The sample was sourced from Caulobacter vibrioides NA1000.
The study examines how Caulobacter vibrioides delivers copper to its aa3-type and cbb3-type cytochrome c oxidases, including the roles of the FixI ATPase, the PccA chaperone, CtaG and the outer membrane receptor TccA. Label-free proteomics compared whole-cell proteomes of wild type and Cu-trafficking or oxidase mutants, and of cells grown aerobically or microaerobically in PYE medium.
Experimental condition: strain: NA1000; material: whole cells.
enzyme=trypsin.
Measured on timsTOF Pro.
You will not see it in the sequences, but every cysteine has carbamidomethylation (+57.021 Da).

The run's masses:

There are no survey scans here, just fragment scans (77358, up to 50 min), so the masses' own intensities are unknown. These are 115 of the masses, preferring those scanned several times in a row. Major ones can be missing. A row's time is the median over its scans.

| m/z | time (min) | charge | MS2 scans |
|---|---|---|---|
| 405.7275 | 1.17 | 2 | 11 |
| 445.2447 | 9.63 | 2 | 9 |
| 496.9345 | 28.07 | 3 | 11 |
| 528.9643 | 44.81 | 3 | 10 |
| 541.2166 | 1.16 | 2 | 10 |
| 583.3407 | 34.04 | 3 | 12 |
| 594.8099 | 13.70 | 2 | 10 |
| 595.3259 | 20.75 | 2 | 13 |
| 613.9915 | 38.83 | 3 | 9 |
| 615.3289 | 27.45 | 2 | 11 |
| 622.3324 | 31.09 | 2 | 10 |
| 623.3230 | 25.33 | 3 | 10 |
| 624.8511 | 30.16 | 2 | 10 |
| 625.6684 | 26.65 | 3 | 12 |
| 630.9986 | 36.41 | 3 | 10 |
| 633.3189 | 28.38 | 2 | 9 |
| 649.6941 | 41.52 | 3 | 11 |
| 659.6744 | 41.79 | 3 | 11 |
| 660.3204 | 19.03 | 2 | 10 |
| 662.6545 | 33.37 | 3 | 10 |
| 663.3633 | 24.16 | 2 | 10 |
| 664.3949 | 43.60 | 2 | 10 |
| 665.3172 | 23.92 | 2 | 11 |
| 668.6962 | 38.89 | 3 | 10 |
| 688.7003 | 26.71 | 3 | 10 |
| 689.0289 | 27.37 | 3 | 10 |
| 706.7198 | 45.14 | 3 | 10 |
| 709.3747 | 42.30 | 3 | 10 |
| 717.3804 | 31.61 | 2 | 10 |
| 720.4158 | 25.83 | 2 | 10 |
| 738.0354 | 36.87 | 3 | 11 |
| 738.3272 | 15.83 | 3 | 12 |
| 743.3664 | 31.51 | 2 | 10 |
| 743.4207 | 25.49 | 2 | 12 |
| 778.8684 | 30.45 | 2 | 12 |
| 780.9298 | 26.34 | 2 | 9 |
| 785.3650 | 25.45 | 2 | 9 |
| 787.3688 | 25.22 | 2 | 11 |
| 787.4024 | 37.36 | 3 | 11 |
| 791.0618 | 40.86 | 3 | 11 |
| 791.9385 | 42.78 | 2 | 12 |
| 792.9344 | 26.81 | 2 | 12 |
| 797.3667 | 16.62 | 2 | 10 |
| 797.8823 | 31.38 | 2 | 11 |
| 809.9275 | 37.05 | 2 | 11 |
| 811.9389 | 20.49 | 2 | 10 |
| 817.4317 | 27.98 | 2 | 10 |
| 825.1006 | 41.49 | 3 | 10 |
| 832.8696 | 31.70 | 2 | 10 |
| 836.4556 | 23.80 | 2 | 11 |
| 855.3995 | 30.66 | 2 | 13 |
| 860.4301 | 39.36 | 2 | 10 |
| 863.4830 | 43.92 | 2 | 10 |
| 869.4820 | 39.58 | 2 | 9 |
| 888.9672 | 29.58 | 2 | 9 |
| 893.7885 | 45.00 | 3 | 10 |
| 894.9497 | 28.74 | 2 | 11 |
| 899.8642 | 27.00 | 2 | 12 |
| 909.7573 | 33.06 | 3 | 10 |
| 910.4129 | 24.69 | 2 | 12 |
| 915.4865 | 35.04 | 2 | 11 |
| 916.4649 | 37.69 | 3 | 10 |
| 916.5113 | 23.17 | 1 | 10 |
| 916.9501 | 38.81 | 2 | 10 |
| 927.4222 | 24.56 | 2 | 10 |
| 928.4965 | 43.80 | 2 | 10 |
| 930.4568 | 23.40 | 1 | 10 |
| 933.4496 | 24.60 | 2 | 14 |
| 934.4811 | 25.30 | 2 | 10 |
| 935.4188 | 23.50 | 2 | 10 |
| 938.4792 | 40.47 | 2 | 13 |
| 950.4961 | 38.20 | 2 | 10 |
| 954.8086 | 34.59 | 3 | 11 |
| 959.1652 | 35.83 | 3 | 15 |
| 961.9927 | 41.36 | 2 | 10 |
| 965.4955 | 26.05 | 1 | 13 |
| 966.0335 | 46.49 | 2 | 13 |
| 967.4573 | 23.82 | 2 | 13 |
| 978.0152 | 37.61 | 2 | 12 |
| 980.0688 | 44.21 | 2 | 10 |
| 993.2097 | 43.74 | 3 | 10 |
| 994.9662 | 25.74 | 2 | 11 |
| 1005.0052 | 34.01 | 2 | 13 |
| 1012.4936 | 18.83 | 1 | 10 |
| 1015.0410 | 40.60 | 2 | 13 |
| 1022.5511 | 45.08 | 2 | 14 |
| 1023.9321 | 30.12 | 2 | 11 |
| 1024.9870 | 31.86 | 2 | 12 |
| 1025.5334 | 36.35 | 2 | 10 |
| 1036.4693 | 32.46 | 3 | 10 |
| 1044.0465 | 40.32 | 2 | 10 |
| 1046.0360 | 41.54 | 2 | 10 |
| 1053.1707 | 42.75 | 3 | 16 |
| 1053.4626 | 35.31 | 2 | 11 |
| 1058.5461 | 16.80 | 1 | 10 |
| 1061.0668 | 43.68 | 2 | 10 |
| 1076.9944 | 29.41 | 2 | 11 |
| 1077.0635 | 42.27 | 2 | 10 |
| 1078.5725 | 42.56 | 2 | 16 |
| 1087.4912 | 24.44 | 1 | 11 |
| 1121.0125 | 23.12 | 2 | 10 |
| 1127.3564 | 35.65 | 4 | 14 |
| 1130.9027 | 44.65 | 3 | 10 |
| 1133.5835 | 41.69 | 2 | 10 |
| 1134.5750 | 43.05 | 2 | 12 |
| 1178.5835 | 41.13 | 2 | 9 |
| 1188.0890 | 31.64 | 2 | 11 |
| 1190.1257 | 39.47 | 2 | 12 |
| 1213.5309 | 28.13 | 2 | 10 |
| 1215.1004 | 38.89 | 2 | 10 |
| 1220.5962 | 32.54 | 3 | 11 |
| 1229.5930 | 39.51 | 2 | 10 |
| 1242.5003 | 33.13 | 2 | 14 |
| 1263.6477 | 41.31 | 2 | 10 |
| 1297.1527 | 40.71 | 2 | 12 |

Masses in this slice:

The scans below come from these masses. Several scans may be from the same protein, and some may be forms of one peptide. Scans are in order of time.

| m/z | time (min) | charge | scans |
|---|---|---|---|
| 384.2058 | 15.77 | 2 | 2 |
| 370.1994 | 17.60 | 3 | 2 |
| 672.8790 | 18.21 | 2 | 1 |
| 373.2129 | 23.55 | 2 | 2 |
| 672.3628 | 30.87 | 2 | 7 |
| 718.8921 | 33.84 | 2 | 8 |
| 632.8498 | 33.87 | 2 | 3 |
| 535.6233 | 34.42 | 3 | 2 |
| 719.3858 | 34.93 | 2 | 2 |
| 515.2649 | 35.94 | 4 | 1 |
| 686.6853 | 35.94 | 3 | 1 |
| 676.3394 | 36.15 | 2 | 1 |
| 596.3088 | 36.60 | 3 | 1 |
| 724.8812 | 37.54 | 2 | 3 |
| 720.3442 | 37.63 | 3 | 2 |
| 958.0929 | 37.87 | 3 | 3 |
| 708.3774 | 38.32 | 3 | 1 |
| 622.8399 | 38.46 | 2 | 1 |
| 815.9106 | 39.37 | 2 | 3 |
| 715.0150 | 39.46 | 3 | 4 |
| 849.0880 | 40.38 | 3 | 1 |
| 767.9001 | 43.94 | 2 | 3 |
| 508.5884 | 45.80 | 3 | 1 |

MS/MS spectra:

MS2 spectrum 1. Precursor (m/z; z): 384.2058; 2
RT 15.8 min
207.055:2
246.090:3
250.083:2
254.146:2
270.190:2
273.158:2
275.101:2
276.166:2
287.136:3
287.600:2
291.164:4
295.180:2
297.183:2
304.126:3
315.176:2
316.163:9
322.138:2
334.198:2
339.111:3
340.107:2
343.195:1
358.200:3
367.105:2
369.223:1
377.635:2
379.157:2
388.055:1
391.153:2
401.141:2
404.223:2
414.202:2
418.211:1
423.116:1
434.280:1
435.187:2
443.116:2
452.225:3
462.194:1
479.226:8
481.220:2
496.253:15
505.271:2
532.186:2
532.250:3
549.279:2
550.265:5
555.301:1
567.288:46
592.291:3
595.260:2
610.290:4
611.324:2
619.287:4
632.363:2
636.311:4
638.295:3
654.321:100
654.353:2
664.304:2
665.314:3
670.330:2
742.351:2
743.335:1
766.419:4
Explained peaks: y(6) (654.32), y(5) (567.29), y(4) (496.25), y(3)-NH3 (316.16), y(4)-NH3 (479.23), y(5)-NH3 (550.27), y(6)-H2O (636.31), int SAY-H2O (304.13), int SAY (322.14), b(3)-H2O (254.15), y(2) (276.17), y(3)-H2O (315.18), y(5)-H2O (549.28)
Shortlist:
- ISAYGTR 0.99
Source protein: TonB accessory protein exbB (exbB, A0A0H3CAE9)

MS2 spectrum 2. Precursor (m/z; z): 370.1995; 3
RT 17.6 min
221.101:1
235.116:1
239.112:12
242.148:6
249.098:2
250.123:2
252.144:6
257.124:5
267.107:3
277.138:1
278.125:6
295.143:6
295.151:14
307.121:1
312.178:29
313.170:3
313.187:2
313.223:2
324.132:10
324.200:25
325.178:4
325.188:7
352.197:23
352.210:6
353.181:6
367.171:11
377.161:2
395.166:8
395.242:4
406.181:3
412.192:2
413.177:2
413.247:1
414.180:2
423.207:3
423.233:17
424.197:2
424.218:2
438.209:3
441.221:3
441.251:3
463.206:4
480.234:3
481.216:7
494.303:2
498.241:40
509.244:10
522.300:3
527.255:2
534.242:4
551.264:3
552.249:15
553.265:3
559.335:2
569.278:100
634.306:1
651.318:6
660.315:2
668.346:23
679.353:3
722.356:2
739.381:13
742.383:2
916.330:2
Explained peaks: y(5) (569.28), y(4) (498.24), y(2) (312.18), b(4)-H2O (352.20), y(6) (668.35), b(5)-H2O (423.23), y(5)-NH3 (552.25), y(2)-NH3 (295.15), y(7) (739.38), b(3)-H2O (239.11), int GEH (324.13), int AGEH (395.17), y(4)-NH3 (481.22), b(4)-NH3 (353.18), int AGL (242.15), y(6)-NH3 (651.32), b(3) (257.12), y(3) (441.22), y(5)-H2O (551.26), y(4)-H2O (480.23), b(6)-H2O (522.30), int EH (267.11), y(3)-H2O (423.21), int AGLA (313.19), y(7)-NH3 (722.36), b(5)-NH3 (424.22), y(3)-NH3 (424.20), int EH-H2O (249.10)
Shortlist:
- QAGLAVAGEHR 0.99
Source protein: TonB accessory protein exbB (exbB, A0A0H3CAE9)

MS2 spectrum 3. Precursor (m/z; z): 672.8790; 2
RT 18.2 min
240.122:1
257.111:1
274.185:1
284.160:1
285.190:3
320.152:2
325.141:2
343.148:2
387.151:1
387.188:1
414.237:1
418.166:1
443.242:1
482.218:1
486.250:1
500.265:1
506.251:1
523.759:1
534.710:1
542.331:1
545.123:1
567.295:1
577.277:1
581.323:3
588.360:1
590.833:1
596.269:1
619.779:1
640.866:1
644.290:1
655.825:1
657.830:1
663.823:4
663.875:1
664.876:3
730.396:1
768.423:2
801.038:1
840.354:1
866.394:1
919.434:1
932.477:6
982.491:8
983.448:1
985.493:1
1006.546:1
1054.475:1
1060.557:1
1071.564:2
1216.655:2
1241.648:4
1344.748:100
Explained peaks: parent (1344.75), y(8) (932.48), b(3) (285.19), b(10) (1071.56), y(11) (1216.66), parent-H2O^2 (663.88), y(9) (1060.56), y(2) (274.19), b(5) (542.33)
Shortlist:
- KGVKEESALEVR 0.90
Source protein: GT1/WbuB-like N-acetyl-L-fucosamine transferase (CCNA_03998, A0A0H3IZA3)

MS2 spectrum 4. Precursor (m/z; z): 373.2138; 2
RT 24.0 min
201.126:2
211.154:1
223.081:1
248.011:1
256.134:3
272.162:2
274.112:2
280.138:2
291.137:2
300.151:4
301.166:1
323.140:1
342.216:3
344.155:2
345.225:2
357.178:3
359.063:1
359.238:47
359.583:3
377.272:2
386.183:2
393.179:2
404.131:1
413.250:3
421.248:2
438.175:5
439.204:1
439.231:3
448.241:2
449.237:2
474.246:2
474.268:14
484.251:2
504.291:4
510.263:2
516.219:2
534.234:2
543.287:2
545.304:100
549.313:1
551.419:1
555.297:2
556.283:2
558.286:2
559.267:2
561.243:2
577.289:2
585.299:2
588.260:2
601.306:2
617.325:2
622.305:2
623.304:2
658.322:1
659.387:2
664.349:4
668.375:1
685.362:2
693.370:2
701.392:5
Explained peaks: y(5) (545.30), y(3) (359.24), y(4) (474.27), y(3)-NH3 (342.22), b(2) (201.13), b(3) (272.16)
Shortlist:
- SIADIAR 0.40
Source protein: TonB accessory protein exbB (exbB, A0A0H3CAE9), if the peptide is right

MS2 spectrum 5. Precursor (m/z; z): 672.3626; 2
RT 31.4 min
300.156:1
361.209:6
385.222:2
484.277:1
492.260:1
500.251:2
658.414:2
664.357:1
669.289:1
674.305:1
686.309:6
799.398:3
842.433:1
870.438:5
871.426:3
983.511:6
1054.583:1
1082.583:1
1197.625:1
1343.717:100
Explained peaks: parent (1343.72), y(3) (361.21), b(6) (686.31), b(9) (983.51), b(8) (870.44), b(7) (799.40), b(3) (385.22), b(4) (500.25), y(6) (658.41), b(9)^2 (492.26), b(10) (1082.58), int ADL (300.16), a(8) (842.43), b(6)-NH3 (669.29), b(11) (1197.63)
Shortlist:
- RLDDADLAIVDK 0.99
Source protein: Ribose-phosphate pyrophosphokinase (prs, B8GZV1)

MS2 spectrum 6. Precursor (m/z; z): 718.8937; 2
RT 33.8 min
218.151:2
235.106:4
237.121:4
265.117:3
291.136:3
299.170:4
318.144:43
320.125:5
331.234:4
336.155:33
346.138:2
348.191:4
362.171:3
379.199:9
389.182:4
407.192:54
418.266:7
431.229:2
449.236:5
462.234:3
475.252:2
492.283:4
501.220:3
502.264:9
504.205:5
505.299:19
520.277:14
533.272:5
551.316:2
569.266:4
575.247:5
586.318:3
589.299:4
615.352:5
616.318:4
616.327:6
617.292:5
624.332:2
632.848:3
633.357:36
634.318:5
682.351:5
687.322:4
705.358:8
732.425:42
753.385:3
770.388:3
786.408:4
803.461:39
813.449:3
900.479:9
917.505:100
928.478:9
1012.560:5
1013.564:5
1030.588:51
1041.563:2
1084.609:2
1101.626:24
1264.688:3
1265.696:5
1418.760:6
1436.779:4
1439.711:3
Explained peaks: y(9) (917.51), b(4) (407.19), y(10) (1030.59), b(3)-H2O (318.14), y(7) (732.43), y(8) (803.46), y(6) (633.36), b(3) (336.16), y(11) (1101.63), y(5) (505.30), b(5) (520.28), y(9)-NH3 (900.48), b(5)-H2O (502.26), a(4) (379.20), b(7) (705.36), y(4) (418.27), y(6)-NH3 (616.33), y(10)-NH3 (1013.56), b(6) (634.32), int TYAI (449.24), b(6)-NH3 (617.29), b(4)-H2O (389.18), a(5) (492.28), y(3) (331.23), int AIN (299.17), int TY-CO (237.12), parent (1436.78), b(8)-H2O (786.41), int YA (235.11), int YAI (348.19), int TY (265.12), y(12)^2 (632.85), int YAIN (462.23), y(12) (1264.69), y(2) (218.15), y(11)^2 (551.32), y(12)-NH3^2 (624.33), y(11)-NH3 (1084.61)
Shortlist:
- ATYAINAVQSSLAK 0.99
Source protein: TonB accessory protein exbB (exbB, A0A0H3CAE9)

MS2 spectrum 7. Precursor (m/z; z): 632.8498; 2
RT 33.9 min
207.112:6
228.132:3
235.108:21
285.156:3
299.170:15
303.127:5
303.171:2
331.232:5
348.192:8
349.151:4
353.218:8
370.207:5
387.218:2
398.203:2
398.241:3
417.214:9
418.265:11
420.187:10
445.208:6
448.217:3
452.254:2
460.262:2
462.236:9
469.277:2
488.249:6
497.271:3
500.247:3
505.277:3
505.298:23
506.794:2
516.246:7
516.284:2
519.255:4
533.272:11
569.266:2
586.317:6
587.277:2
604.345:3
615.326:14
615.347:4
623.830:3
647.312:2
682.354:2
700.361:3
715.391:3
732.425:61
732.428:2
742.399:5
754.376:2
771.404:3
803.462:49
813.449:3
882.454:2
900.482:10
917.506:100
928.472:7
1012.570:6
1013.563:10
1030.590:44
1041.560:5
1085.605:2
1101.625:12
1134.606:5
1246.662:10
Against scan 6, the neutral mass is about 172.09 Da lighter. Recurring here: scan 6's y(3), y(4), y(5), y(7), y(8), y(9), y(10) and y(11). Moved by the same mass: scan 6's b(4) to 235.11 (b(2) here), b(5) to 348.19 (b(3) here), b(6) to 462.24 (b(4) here), b(7) to 533.27 (b(5) here).
Explained peaks: y(9) (917.51), y(7) (732.43), y(8) (803.46), y(10) (1030.59), y(5) (505.30), b(2) (235.11), int AIN (299.17), y(11) (1101.63), b(5) (533.27), y(4) (418.27), y(9)-NH3 (900.48), y(10)-NH3 (1013.56), b(4) (462.24), b(3) (348.19), b(5)-NH3 (516.25), a(2) (207.11), y(10)-H2O (1012.57), b(4)-NH3 (445.21), y(3) (331.23), int QSS (303.13), int AINA (370.21), y(6)-H2O (615.35), int INAV (398.24), int IN (228.13), a(5) (505.28), int NAV (285.16), y(10)-H2O^2 (506.79)
Shortlist:
- YAINAVQSSLAK 0.99
Source protein: TonB accessory protein exbB (exbB, A0A0H3CAE9)

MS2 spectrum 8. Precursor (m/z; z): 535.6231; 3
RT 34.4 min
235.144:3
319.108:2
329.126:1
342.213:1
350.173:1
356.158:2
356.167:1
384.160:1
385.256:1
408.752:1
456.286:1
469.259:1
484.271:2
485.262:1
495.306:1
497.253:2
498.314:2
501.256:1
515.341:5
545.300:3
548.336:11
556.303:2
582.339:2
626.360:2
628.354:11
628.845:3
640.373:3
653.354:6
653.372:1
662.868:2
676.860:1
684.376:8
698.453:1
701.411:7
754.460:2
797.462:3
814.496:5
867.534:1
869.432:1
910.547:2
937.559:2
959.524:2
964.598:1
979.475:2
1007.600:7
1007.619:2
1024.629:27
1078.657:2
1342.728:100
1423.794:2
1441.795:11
Explained peaks: y(12) (1342.73), y(9) (1024.63), y(13) (1441.80), y(10)^2 (548.34), y(11)^2 (628.35), y(6)-NH3 (684.38), y(6) (701.41), y(9)-NH3 (1007.60), y(4) (515.34), y(7) (814.50), y(7)-NH3 (797.46), a(2) (235.14), y(13)-H2O (1423.79), y(8)-NH3 (910.55), y(12)-H2O^2 (662.87), int SCA (319.11), y(4)-NH3 (498.31), y(10)-NH3 (1078.66), b(3) (350.17), int CAP (329.13)
Shortlist:
- YVSCAPLIGEAIRR 0.99
Source protein: Ribose-phosphate pyrophosphokinase (prs, B8GZV1)

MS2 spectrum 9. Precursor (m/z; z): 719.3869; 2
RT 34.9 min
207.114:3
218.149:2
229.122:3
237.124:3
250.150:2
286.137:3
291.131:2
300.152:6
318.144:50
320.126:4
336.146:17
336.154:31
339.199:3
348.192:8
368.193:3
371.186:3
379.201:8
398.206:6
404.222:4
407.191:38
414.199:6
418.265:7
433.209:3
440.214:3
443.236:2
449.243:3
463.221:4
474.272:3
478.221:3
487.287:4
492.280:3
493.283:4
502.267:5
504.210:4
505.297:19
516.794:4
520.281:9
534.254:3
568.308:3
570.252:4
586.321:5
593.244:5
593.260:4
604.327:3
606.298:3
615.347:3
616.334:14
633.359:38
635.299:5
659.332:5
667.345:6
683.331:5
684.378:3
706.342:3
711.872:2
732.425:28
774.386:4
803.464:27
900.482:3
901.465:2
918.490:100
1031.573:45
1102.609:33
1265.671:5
Relative to scan 6, the neutral mass is about 0.99 Da heavier. Recurring here: that scan's b(4), b(5), y(2), y(4), y(5), y(6), y(7) and y(8). Moved by the same mass: that scan's b(6) to 635.30, b(7) to 706.34, y(9) to 918.49, y(10) to 1031.57, y(11) to 1102.61.
Explained peaks: y(9) (918.49), b(3)-H2O (318.14), y(10) (1031.57), y(6) (633.36), b(4) (407.19), y(11) (1102.61), b(3) (336.15), y(7) (732.43), y(8) (803.46), y(5) (505.30), y(6)-NH3 (616.33), b(5) (520.28), int YAI (348.19), y(4) (418.27), int N(+0.98)AVQ (414.20), int AIN(+0.98) (300.15), b(5)-H2O (502.27), y(12) (1265.67), b(6) (635.30), int YAIN(+0.98) (463.22), y(5)-H2O (487.29), int N(+0.98)AV (286.14), y(6)-H2O (615.35), b(7) (706.34), a(5) (492.28), y(9)-H2O (900.48), y(9)-NH3 (901.47), y(2) (218.15)
Shortlist:
- ATYAIN(+0.98)AVQSSLAK 0.99
Source protein: TonB accessory protein exbB (exbB, A0A0H3CAE9)

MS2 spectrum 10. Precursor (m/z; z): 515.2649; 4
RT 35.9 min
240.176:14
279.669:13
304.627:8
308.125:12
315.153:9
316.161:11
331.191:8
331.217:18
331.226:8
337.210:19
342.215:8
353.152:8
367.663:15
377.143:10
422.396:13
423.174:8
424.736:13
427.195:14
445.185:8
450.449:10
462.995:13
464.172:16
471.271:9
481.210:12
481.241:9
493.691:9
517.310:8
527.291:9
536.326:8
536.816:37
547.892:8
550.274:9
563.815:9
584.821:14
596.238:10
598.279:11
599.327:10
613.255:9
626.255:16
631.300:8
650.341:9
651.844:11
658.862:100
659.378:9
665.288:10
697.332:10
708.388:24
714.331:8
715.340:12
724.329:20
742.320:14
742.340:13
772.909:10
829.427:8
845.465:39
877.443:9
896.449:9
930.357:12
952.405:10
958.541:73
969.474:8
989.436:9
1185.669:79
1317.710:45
Explained peaks: y(11)^2 (658.86), y(10) (1185.67), y(8) (958.54), y(7) (845.47), y(12)^2 (708.39), b(8)-H2O (724.33), y(5)^2 (337.21), y(2) (331.22), b(5) (427.20), y(10)-NH3^2 (584.82), b(8) (742.34), y(13)^2 (772.91), y(8)-NH3^2 (471.27), y(11)-NH3^2 (650.34), y(9)^2 (536.33)
Shortlist:
- SGPGQSEVMNIIGDVKDRR 0.99
Source protein: Ribose-phosphate pyrophosphokinase (prs, B8GZV1)

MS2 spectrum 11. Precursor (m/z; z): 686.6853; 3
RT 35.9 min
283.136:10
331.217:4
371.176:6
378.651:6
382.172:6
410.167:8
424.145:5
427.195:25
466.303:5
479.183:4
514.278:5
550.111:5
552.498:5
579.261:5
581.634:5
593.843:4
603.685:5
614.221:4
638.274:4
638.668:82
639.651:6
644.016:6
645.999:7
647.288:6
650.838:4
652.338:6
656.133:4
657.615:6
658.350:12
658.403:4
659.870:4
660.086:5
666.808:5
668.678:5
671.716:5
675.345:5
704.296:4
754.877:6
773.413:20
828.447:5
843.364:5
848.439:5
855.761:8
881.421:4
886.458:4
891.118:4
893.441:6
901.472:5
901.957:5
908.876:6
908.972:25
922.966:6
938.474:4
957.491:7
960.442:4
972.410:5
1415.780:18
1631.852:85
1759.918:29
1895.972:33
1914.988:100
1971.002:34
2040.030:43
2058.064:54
Explained peaks: y(14) (1631.85), y(17)^3 (638.67), y(18) (1971.00), y(17)-H2O (1895.97), y(15) (1759.92), b(5) (427.20), y(16)^2 (908.97), y(12) (1415.78), b(5)-NH3 (410.17), y(17)^2 (957.49), y(7)-NH3 (828.45), y(2) (331.22)
Shortlist:
- SGPGQSEVMNIIGDVKDRR 0.90
Source protein: Ribose-phosphate pyrophosphokinase (prs, B8GZV1)

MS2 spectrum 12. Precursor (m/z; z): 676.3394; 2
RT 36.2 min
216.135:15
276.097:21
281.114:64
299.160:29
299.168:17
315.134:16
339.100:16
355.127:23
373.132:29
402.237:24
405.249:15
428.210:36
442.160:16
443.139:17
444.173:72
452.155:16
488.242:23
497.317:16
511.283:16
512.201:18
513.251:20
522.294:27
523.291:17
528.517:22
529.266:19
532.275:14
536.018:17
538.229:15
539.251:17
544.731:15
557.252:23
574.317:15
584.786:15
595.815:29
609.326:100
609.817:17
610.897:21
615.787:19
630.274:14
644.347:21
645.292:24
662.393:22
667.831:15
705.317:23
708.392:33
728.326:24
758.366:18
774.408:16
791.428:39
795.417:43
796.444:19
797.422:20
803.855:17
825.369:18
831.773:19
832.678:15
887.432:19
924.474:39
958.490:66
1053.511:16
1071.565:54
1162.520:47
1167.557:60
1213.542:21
Explained peaks: y(5) (609.33), int ANEE (444.17), b(9) (958.49), y(2) (281.11), y(10) (1167.56), b(10) (1071.57), y(7) (795.42), y(8) (924.47), b(4) (428.21), y(6) (708.39), int NEE (373.13), y(4) (522.29), int SVSK (402.24), int NEE-H2O (355.13), b(5) (557.25), b(3) (299.17), b(11)^2 (609.82), b(5)-H2O (539.25), y(9) (1053.51), parent-NH3^2 (667.83)
Shortlist:
- IANEESVSKLFD 0.99
Source protein: Ribose-phosphate pyrophosphokinase (prs, B8GZV1)

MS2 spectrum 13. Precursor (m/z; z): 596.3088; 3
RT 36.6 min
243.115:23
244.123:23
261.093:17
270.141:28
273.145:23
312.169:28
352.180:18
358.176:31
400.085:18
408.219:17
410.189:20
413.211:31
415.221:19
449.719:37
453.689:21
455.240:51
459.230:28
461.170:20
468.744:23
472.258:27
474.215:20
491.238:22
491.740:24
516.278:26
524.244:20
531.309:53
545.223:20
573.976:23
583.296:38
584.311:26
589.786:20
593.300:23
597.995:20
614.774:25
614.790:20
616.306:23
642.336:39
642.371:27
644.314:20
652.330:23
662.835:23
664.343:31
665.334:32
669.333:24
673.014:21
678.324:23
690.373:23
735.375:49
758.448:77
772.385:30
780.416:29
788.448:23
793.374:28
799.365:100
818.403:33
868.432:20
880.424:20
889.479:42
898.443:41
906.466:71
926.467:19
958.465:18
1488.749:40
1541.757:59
Explained peaks: b(8) (799.37), y(7) (758.45), b(15) (1541.76), y(5) (531.31), b(5) (455.24), y(14)-NH3^2 (735.38), y(8) (889.48), b(9) (898.44), b(6) (583.30), b(9)^2 (449.72), y(15)^2 (772.39), int MNII (472.26), b(9)-H2O (880.42)
Shortlist:
- RSGPGQSEVMNIIGDVK 0.99
Source protein: Ribose-phosphate pyrophosphokinase (prs, B8GZV1)

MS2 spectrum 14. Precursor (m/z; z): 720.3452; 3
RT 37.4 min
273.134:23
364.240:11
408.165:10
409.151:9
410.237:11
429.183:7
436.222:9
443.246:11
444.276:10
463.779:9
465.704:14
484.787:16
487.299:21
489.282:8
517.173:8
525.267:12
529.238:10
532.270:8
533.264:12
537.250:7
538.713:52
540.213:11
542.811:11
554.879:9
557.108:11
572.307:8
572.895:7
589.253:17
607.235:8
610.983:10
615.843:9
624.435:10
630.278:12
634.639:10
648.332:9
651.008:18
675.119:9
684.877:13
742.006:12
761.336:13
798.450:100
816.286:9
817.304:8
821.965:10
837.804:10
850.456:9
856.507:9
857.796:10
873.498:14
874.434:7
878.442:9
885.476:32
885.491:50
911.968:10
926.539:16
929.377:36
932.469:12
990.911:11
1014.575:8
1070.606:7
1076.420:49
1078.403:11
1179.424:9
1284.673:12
Explained peaks: y(8) (798.45), b(9)^2 (538.71), b(9) (1076.42), b(8) (929.38), y(9) (885.48), a(2) (273.13), y(5) (487.30), int PDVGGV (525.27), y(9)^2 (443.25), b(7) (816.29)
Shortlist:
- HYPMGDDLM(+15.99)VVSPDVGGVVR 0.90
Source protein: Ribose-phosphate pyrophosphokinase (prs, B8GZV1)

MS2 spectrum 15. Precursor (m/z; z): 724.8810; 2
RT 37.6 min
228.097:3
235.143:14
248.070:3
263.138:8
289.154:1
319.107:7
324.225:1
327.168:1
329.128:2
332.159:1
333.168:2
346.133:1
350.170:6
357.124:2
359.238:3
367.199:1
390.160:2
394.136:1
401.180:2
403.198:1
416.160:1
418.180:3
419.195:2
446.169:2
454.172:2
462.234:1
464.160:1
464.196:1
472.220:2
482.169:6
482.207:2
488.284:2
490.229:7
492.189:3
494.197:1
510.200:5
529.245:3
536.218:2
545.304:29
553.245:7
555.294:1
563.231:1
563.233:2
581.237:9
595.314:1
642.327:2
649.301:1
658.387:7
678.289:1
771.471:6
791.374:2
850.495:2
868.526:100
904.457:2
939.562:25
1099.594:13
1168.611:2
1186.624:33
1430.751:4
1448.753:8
Relative to scan 8, this peptide measures about 156.10 Da lighter. Recurring here: that scan's b(3). Shifted by that mass: scan 8's y(4) to 359.24 (y(3) here), y(6) to 545.30 (y(5) here), y(7) to 658.39 (y(6) here), y(9) to 868.53 (y(8) here), y(12) to 1186.62 (y(11) here).
Explained peaks: y(8) (868.53), y(11) (1186.62), y(5) (545.30), y(9) (939.56), a(2) (235.14), y(10) (1099.59), b(5) (581.24), b(2) (263.14), parent (1448.75), y(6) (658.39), int SCA (319.11), a(5) (553.25), b(3) (350.17), y(7) (771.47), b(4) (510.20), b(4)-H2O (492.19), y(3) (359.24), int SC (248.07), b(7) (791.37), b(8) (904.46), y(4) (488.28), int CAP (329.13), y(11)-H2O (1168.61), a(4) (482.21), b(3)-H2O (332.16), int PLI (324.23), b(5)-H2O (563.23), int SCAP (416.16), b(6) (678.29)
Shortlist:
- YVSCAPLIGEAIR 0.99
Source protein: Ribose-phosphate pyrophosphokinase (prs, B8GZV1)

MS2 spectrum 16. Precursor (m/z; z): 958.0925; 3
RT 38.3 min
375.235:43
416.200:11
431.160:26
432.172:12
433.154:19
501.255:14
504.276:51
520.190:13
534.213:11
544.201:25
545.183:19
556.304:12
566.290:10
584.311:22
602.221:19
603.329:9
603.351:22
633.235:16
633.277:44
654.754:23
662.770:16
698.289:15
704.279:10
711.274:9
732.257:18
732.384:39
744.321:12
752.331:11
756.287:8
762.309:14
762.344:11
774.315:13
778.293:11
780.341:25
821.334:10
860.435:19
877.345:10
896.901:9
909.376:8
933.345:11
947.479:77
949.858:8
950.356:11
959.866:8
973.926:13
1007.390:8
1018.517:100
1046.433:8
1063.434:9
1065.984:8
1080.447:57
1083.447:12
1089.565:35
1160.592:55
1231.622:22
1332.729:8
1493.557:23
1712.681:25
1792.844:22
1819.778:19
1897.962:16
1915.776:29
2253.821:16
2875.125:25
Explained peaks: y(9) (1018.52), y(8) (947.48), b(10) (1080.45), y(11) (1160.59), y(4) (504.28), b(6) (633.28), y(3) (375.24), y(6) (732.38), y(10) (1089.57), int PM(+15.99)AD (431.16), b(7) (780.34), b(16) (1712.68), b(14)-NH3 (1493.56), y(17) (1792.84), y(12) (1231.62), y(5) (603.35), int SSEE (433.15), y(7) (860.44), int PM(+15.99)ADMA (633.24), y(9)-NH3^2 (501.26), y(19)-NH3^2 (973.93), b(7)-H2O (762.34), y(17)^2 (896.90), b(10)-NH3 (1063.43), b(8) (909.38)
Shortlist:
- ISSSEEFEGNPM(+15.99)ADMAAAASQEVELSR 0.95
- ISSSEEFEGNPMADM(+15.99)AAAASQEVELSR 0.05
The peaks do not settle the modification site.
Source protein: TonB accessory protein exbB (exbB, A0A0H3CAE9)

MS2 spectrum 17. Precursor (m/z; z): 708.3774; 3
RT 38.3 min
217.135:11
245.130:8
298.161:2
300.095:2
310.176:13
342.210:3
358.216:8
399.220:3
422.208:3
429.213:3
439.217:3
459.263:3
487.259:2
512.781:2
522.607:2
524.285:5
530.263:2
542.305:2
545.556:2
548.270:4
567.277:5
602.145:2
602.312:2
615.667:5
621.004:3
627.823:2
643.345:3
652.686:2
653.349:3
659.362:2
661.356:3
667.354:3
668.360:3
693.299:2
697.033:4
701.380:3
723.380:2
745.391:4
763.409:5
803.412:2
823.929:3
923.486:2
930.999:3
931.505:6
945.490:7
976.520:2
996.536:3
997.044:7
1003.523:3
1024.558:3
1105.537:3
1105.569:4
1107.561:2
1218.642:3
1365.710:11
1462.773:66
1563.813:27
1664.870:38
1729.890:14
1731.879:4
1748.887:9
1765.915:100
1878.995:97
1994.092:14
Explained peaks: y(15) (1765.92), y(16) (1879.00), y(12) (1462.77), y(14) (1664.87), y(13) (1563.81), y(2) (310.18), a(2) (217.14), y(11) (1365.71), y(15)-NH3 (1748.89), b(3) (358.22), b(2) (245.13), y(17)^2 isotope (997.04), y(16)-NH3^2 (931.51), y(4) (567.28), y(6) (763.41), y(6)-H2O (745.39), y(9) (1105.57), y(16)-H2O^2 (931.00), b(6)-H2O (643.35), b(4) (459.26), y(14)-H2O^2 (823.93), y(10) (1218.64), y(17)^2 (996.54), y(3) (439.22), b(6) (661.36), y(12)-NH3^2 (723.38), y(8) (976.52), b(5)-H2O (542.31)
Shortlist:
- MLITTTPFIEGRPVQEYK 0.99
Source protein: UPF0145 protein CCNA_02462 (CCNA_02462, B8GZD8)

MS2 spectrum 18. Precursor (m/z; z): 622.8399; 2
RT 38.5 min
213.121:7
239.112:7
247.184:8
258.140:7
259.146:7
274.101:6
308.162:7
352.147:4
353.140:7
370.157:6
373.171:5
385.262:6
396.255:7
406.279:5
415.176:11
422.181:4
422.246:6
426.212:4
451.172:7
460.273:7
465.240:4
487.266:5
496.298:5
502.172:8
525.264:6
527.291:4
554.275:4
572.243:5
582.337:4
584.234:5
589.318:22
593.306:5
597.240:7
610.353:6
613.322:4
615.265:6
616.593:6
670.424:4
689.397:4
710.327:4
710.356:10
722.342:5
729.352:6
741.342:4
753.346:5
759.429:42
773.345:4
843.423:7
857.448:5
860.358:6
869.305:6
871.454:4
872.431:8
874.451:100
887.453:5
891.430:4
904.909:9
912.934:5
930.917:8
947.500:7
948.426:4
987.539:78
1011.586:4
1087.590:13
Explained peaks: y(8) (874.45), y(9) (987.54), y(7) (759.43), y(5) (589.32), y(4) (460.27), b(3) (258.14), b(6)-H2O (525.26)
Shortlist:
- SAVIDGLEAELK 0.90
Source protein: GT1/WbuB-like N-acetyl-L-fucosamine transferase (CCNA_03998, A0A0H3IZA3)

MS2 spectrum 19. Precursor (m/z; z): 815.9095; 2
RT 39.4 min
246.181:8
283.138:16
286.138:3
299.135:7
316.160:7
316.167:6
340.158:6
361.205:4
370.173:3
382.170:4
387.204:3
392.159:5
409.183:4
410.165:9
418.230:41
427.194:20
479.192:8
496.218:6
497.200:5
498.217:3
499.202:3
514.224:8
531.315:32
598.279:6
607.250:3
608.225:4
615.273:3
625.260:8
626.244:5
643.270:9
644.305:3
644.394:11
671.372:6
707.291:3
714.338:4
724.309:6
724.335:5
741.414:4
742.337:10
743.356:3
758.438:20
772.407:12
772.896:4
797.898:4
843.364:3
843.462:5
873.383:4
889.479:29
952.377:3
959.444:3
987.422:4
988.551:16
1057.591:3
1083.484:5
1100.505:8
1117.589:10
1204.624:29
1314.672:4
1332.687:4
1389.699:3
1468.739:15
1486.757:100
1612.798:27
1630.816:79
Compared with scan 13, this peptide measures about 156.10 Da lighter. The peaks in common include scan 13's y(5), y(7) and y(8). Moved by the same mass: that scan's b(5) to 299.14 (b(4) here), b(6) to 427.19 (b(5) here), b(8) to 643.27 (b(7) here), b(9) to 742.34 (b(8) here).
Explained peaks: y(14) (1486.76), parent (1630.82), y(4) (418.23), y(5) (531.32), y(8) (889.48), y(11) (1204.62), y(7) (758.44), b(5) (427.19), int PGQ (283.14), y(9) (988.55), y(14)-H2O (1468.74), y(6) (644.39), b(8) (742.34), y(10) (1117.59), b(7) (643.27), b(5)-NH3 (410.17), b(7)-H2O (625.26), b(11) (1100.51), b(6) (514.22), y(2) (246.18), b(4) (299.14), int PGQSEV (598.28), b(6)-H2O (496.22), b(6)-NH3 (497.20), b(7)-NH3 (626.24), b(8)-H2O (724.34), b(11)-NH3 (1083.48), b(5)-H2O (409.18), b(9) (873.38), y(7)-NH3 (741.41), y(12) (1332.69), y(12)-H2O (1314.67), y(3) (361.21), b(10) (987.42), a(8) (714.34), int IGD (286.14), int PGQS (370.17), a(7) (615.27), y(13) (1389.70)
Shortlist:
- SGPGQSEVMNIIGDVK 0.99
Source protein: Ribose-phosphate pyrophosphokinase (prs, B8GZV1)

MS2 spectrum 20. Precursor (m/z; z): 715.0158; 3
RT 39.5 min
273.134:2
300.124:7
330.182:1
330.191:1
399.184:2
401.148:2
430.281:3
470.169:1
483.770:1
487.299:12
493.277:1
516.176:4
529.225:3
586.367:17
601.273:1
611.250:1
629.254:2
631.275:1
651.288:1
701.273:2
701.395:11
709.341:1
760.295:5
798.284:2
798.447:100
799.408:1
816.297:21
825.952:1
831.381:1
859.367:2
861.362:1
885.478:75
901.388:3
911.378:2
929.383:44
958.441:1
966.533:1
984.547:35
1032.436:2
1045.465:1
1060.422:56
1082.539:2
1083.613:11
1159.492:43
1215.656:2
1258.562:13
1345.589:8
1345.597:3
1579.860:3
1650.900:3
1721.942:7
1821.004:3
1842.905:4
Relative to scan 14, the neutral mass is about 15.99 Da lighter. Shared peaks include that scan's b(7), b(8), y(5), y(8) and y(9). Shifted by that mass: scan 14's b(9) to 1060.42.
Explained peaks: y(8) (798.45), y(9) (885.48), b(9) (1060.42), b(8) (929.38), b(10) (1159.49), y(10) (984.55), b(7) (816.30), y(6) (586.37), b(11) (1258.56), y(5) (487.30), y(7) (701.40), y(11) (1083.61), b(12) (1345.59), int PMGDD (516.18), y(18) (1842.91), b(4) (529.23), a(8) (901.39), y(4) (430.28), b(6) (701.27), int PMGD (401.15), a(2) (273.13), b(8)-H2O (911.38), b(7)-H2O (798.28), y(10)-H2O^2 (483.77), y(10)-H2O (966.53), int MVV (330.18), parent-NH3^3 (709.34)
Shortlist:
- HYPMGDDLMVVSPDVGGVVR 0.99
Source protein: Ribose-phosphate pyrophosphokinase (prs, B8GZV1)

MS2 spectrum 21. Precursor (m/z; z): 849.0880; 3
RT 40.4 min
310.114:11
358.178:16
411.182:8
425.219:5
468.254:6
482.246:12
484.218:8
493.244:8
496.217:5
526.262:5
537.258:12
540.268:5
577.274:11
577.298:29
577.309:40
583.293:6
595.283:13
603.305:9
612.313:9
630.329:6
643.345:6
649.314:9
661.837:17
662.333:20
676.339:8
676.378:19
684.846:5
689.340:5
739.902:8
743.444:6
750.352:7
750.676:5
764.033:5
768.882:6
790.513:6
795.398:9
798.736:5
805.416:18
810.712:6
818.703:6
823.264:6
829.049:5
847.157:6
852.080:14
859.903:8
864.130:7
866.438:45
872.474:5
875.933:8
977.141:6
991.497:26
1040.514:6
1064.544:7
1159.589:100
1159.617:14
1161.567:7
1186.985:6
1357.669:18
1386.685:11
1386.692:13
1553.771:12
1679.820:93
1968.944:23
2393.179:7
Explained peaks: y(10) (1159.59), y(14) (1679.82), b(9) (866.44), y(5) (577.31), y(8) (991.50), b(18) (1968.94), y(11)^2 isotope (662.33), y(6) (676.38), y(7) (805.42), y(11)^2 (661.84), int PPY (358.18), b(6) (595.28), b(10)^2 (482.25), b(3) (310.11), b(6)-H2O (577.27), b(13) (1386.69), b(8) (795.40), b(12)-H2O^2 (603.31), b(12)^2 (612.31), int PAWE (484.22), b(7)-H2O (676.34), y(15)^2 (875.93), b(15)-H2O^2 (768.88), b(5) (496.22)
Shortlist:
- GHDVSVVTAPPYYPAWEVPAAYR 0.99
Source protein: GT1/WbuB-like N-acetyl-L-fucosamine transferase (CCNA_03998, A0A0H3IZA3)

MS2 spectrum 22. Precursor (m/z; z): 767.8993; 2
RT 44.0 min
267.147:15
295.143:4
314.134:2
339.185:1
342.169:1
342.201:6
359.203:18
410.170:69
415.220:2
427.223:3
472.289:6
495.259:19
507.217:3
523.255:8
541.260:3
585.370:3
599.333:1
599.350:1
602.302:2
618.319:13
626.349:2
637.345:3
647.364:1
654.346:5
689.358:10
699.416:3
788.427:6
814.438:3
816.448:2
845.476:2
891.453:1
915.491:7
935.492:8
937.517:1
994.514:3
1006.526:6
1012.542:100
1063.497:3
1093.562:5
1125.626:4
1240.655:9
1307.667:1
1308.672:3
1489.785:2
Explained peaks: y(9) (1012.54), b(3) (410.17), a(4) (495.26), y(3) (359.20), a(2) (267.15), y(11) (1240.66), b(4) (523.26), y(8) (915.49), y(4) (472.29), int PTDNLL (654.35), b(2) (295.14), y(10) (1125.63), y(6) (699.42), y(5) (585.37), y(7) (814.44), int PTDNL (541.26), b(9) (1063.50), int PTD (314.13), b(5)-H2O (602.30)
Shortlist:
- FFDIPTDNLLPSR 0.99
Source protein: Ribose-phosphate pyrophosphokinase (prs, B8GZV1)

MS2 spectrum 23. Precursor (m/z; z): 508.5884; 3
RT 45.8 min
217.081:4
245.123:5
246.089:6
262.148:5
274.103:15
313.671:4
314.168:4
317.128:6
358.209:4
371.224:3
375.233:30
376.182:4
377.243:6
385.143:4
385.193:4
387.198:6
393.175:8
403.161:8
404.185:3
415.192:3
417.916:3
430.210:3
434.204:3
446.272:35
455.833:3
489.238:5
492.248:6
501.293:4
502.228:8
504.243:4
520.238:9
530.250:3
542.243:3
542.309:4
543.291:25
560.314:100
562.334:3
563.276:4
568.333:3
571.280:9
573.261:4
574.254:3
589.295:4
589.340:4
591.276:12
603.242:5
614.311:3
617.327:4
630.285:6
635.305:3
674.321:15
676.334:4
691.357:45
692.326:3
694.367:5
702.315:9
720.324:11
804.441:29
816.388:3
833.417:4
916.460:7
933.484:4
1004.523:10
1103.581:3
Explained peaks: y(5) (560.31), y(6) (691.36), y(4) (446.27), y(3) (375.23), y(7) (804.44), y(5)-NH3 (543.29), y(6)-NH3 (674.32), b(3) (274.10), b(6) (591.28), b(7) (720.32), y(9) (1004.52), b(5) (520.24), b(7)-H2O (702.32), b(4)-H2O (403.16), b(5)-H2O (502.23), y(8)-NH3 (916.46), a(5) (492.25), int MN (246.09), int MNA (317.13), y(2)-NH3 (245.12), y(2) (262.15), b(2) (217.08), y(5)-H2O (542.31), b(8) (833.42), y(11)-NH3^2 (617.33), int AEL (314.17), y(8) (933.48), y(3)-NH3 (358.21), b(6)-H2O (573.26), int LMNA (430.21), y(10) (1103.58), a(7) (692.33)
Shortlist:
- SEGFVAELMNAISR 0.99
Source protein: TonB accessory protein exbB (exbB, A0A0H3CAE9)

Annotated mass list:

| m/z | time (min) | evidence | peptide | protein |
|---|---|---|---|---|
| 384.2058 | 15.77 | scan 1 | ISAYGTR | exbB |
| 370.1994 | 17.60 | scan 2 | QAGLAVAGEHR | exbB |
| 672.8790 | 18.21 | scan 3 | KGVKEESALEVR | GT1/WbuB-like N-acetyl-L-fucosamine transferase (A0A0H3IZA3) |
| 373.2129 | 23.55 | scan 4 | SIADIAR (only a guess) | exbB, if the peptide is right |
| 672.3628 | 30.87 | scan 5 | RLDDADLAIVDK | prs |
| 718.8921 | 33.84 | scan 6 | ATYAINAVQSSLAK | exbB |
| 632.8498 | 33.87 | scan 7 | YAINAVQSSLAK | exbB |
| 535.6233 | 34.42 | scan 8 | YVSCAPLIGEAIRR | prs |
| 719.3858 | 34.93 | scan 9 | ATYAIN(+0.98)AVQSSLAK | exbB |
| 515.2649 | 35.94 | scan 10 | SGPGQSEVMNIIGDVKDRR | prs |
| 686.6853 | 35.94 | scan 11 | SGPGQSEVMNIIGDVKDRR | prs |
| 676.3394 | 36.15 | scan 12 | IANEESVSKLFD | prs |
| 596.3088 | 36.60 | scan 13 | RSGPGQSEVMNIIGDVK | prs |
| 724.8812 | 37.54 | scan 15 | YVSCAPLIGEAIR | prs |
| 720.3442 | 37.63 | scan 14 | HYPMGDDLM(+15.99)VVSPDVGGVVR | prs |
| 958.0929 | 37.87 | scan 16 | ISSSEEFEGNPM(+15.99)ADMAAAASQEVELSR (site uncertain) | exbB |
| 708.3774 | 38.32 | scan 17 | MLITTTPFIEGRPVQEYK | CCNA_02462 |
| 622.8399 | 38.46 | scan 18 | SAVIDGLEAELK | GT1/WbuB-like N-acetyl-L-fucosamine transferase (A0A0H3IZA3) |
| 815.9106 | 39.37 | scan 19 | SGPGQSEVMNIIGDVK | prs |
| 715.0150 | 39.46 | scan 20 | HYPMGDDLMVVSPDVGGVVR | prs |
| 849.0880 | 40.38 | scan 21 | GHDVSVVTAPPYYPAWEVPAAYR | GT1/WbuB-like N-acetyl-L-fucosamine transferase (A0A0H3IZA3) |
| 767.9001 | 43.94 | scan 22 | FFDIPTDNLLPSR | prs |
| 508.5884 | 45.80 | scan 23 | SEGFVAELMNAISR | exbB |

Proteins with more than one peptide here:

- Scans 1, 2, 6, 7, 9, 16 and 23: 6 peptides of TonB accessory protein exbB (exbB, A0A0H3CAE9). These scans cover residues 141-178, 185-198 and 276-296 of its 302 residues. Scan 4 may belong here too.
- Scans 3, 18 and 21: 3 peptides of GT1/WbuB-like N-acetyl-L-fucosamine transferase (CCNA_03998, A0A0H3IZA3). These scans cover residues 46-68, 203-214 and 407-418 of its 422 residues.
- Scans 5, 8, 10, 11, 12, 13, 14, 15, 19, 20 and 22: 9 peptides of Ribose-phosphate pyrophosphokinase (prs, B8GZV1). These scans cover residues 134-146, 155-174, 181-192, 194-213 and 287-312 of its 312 residues.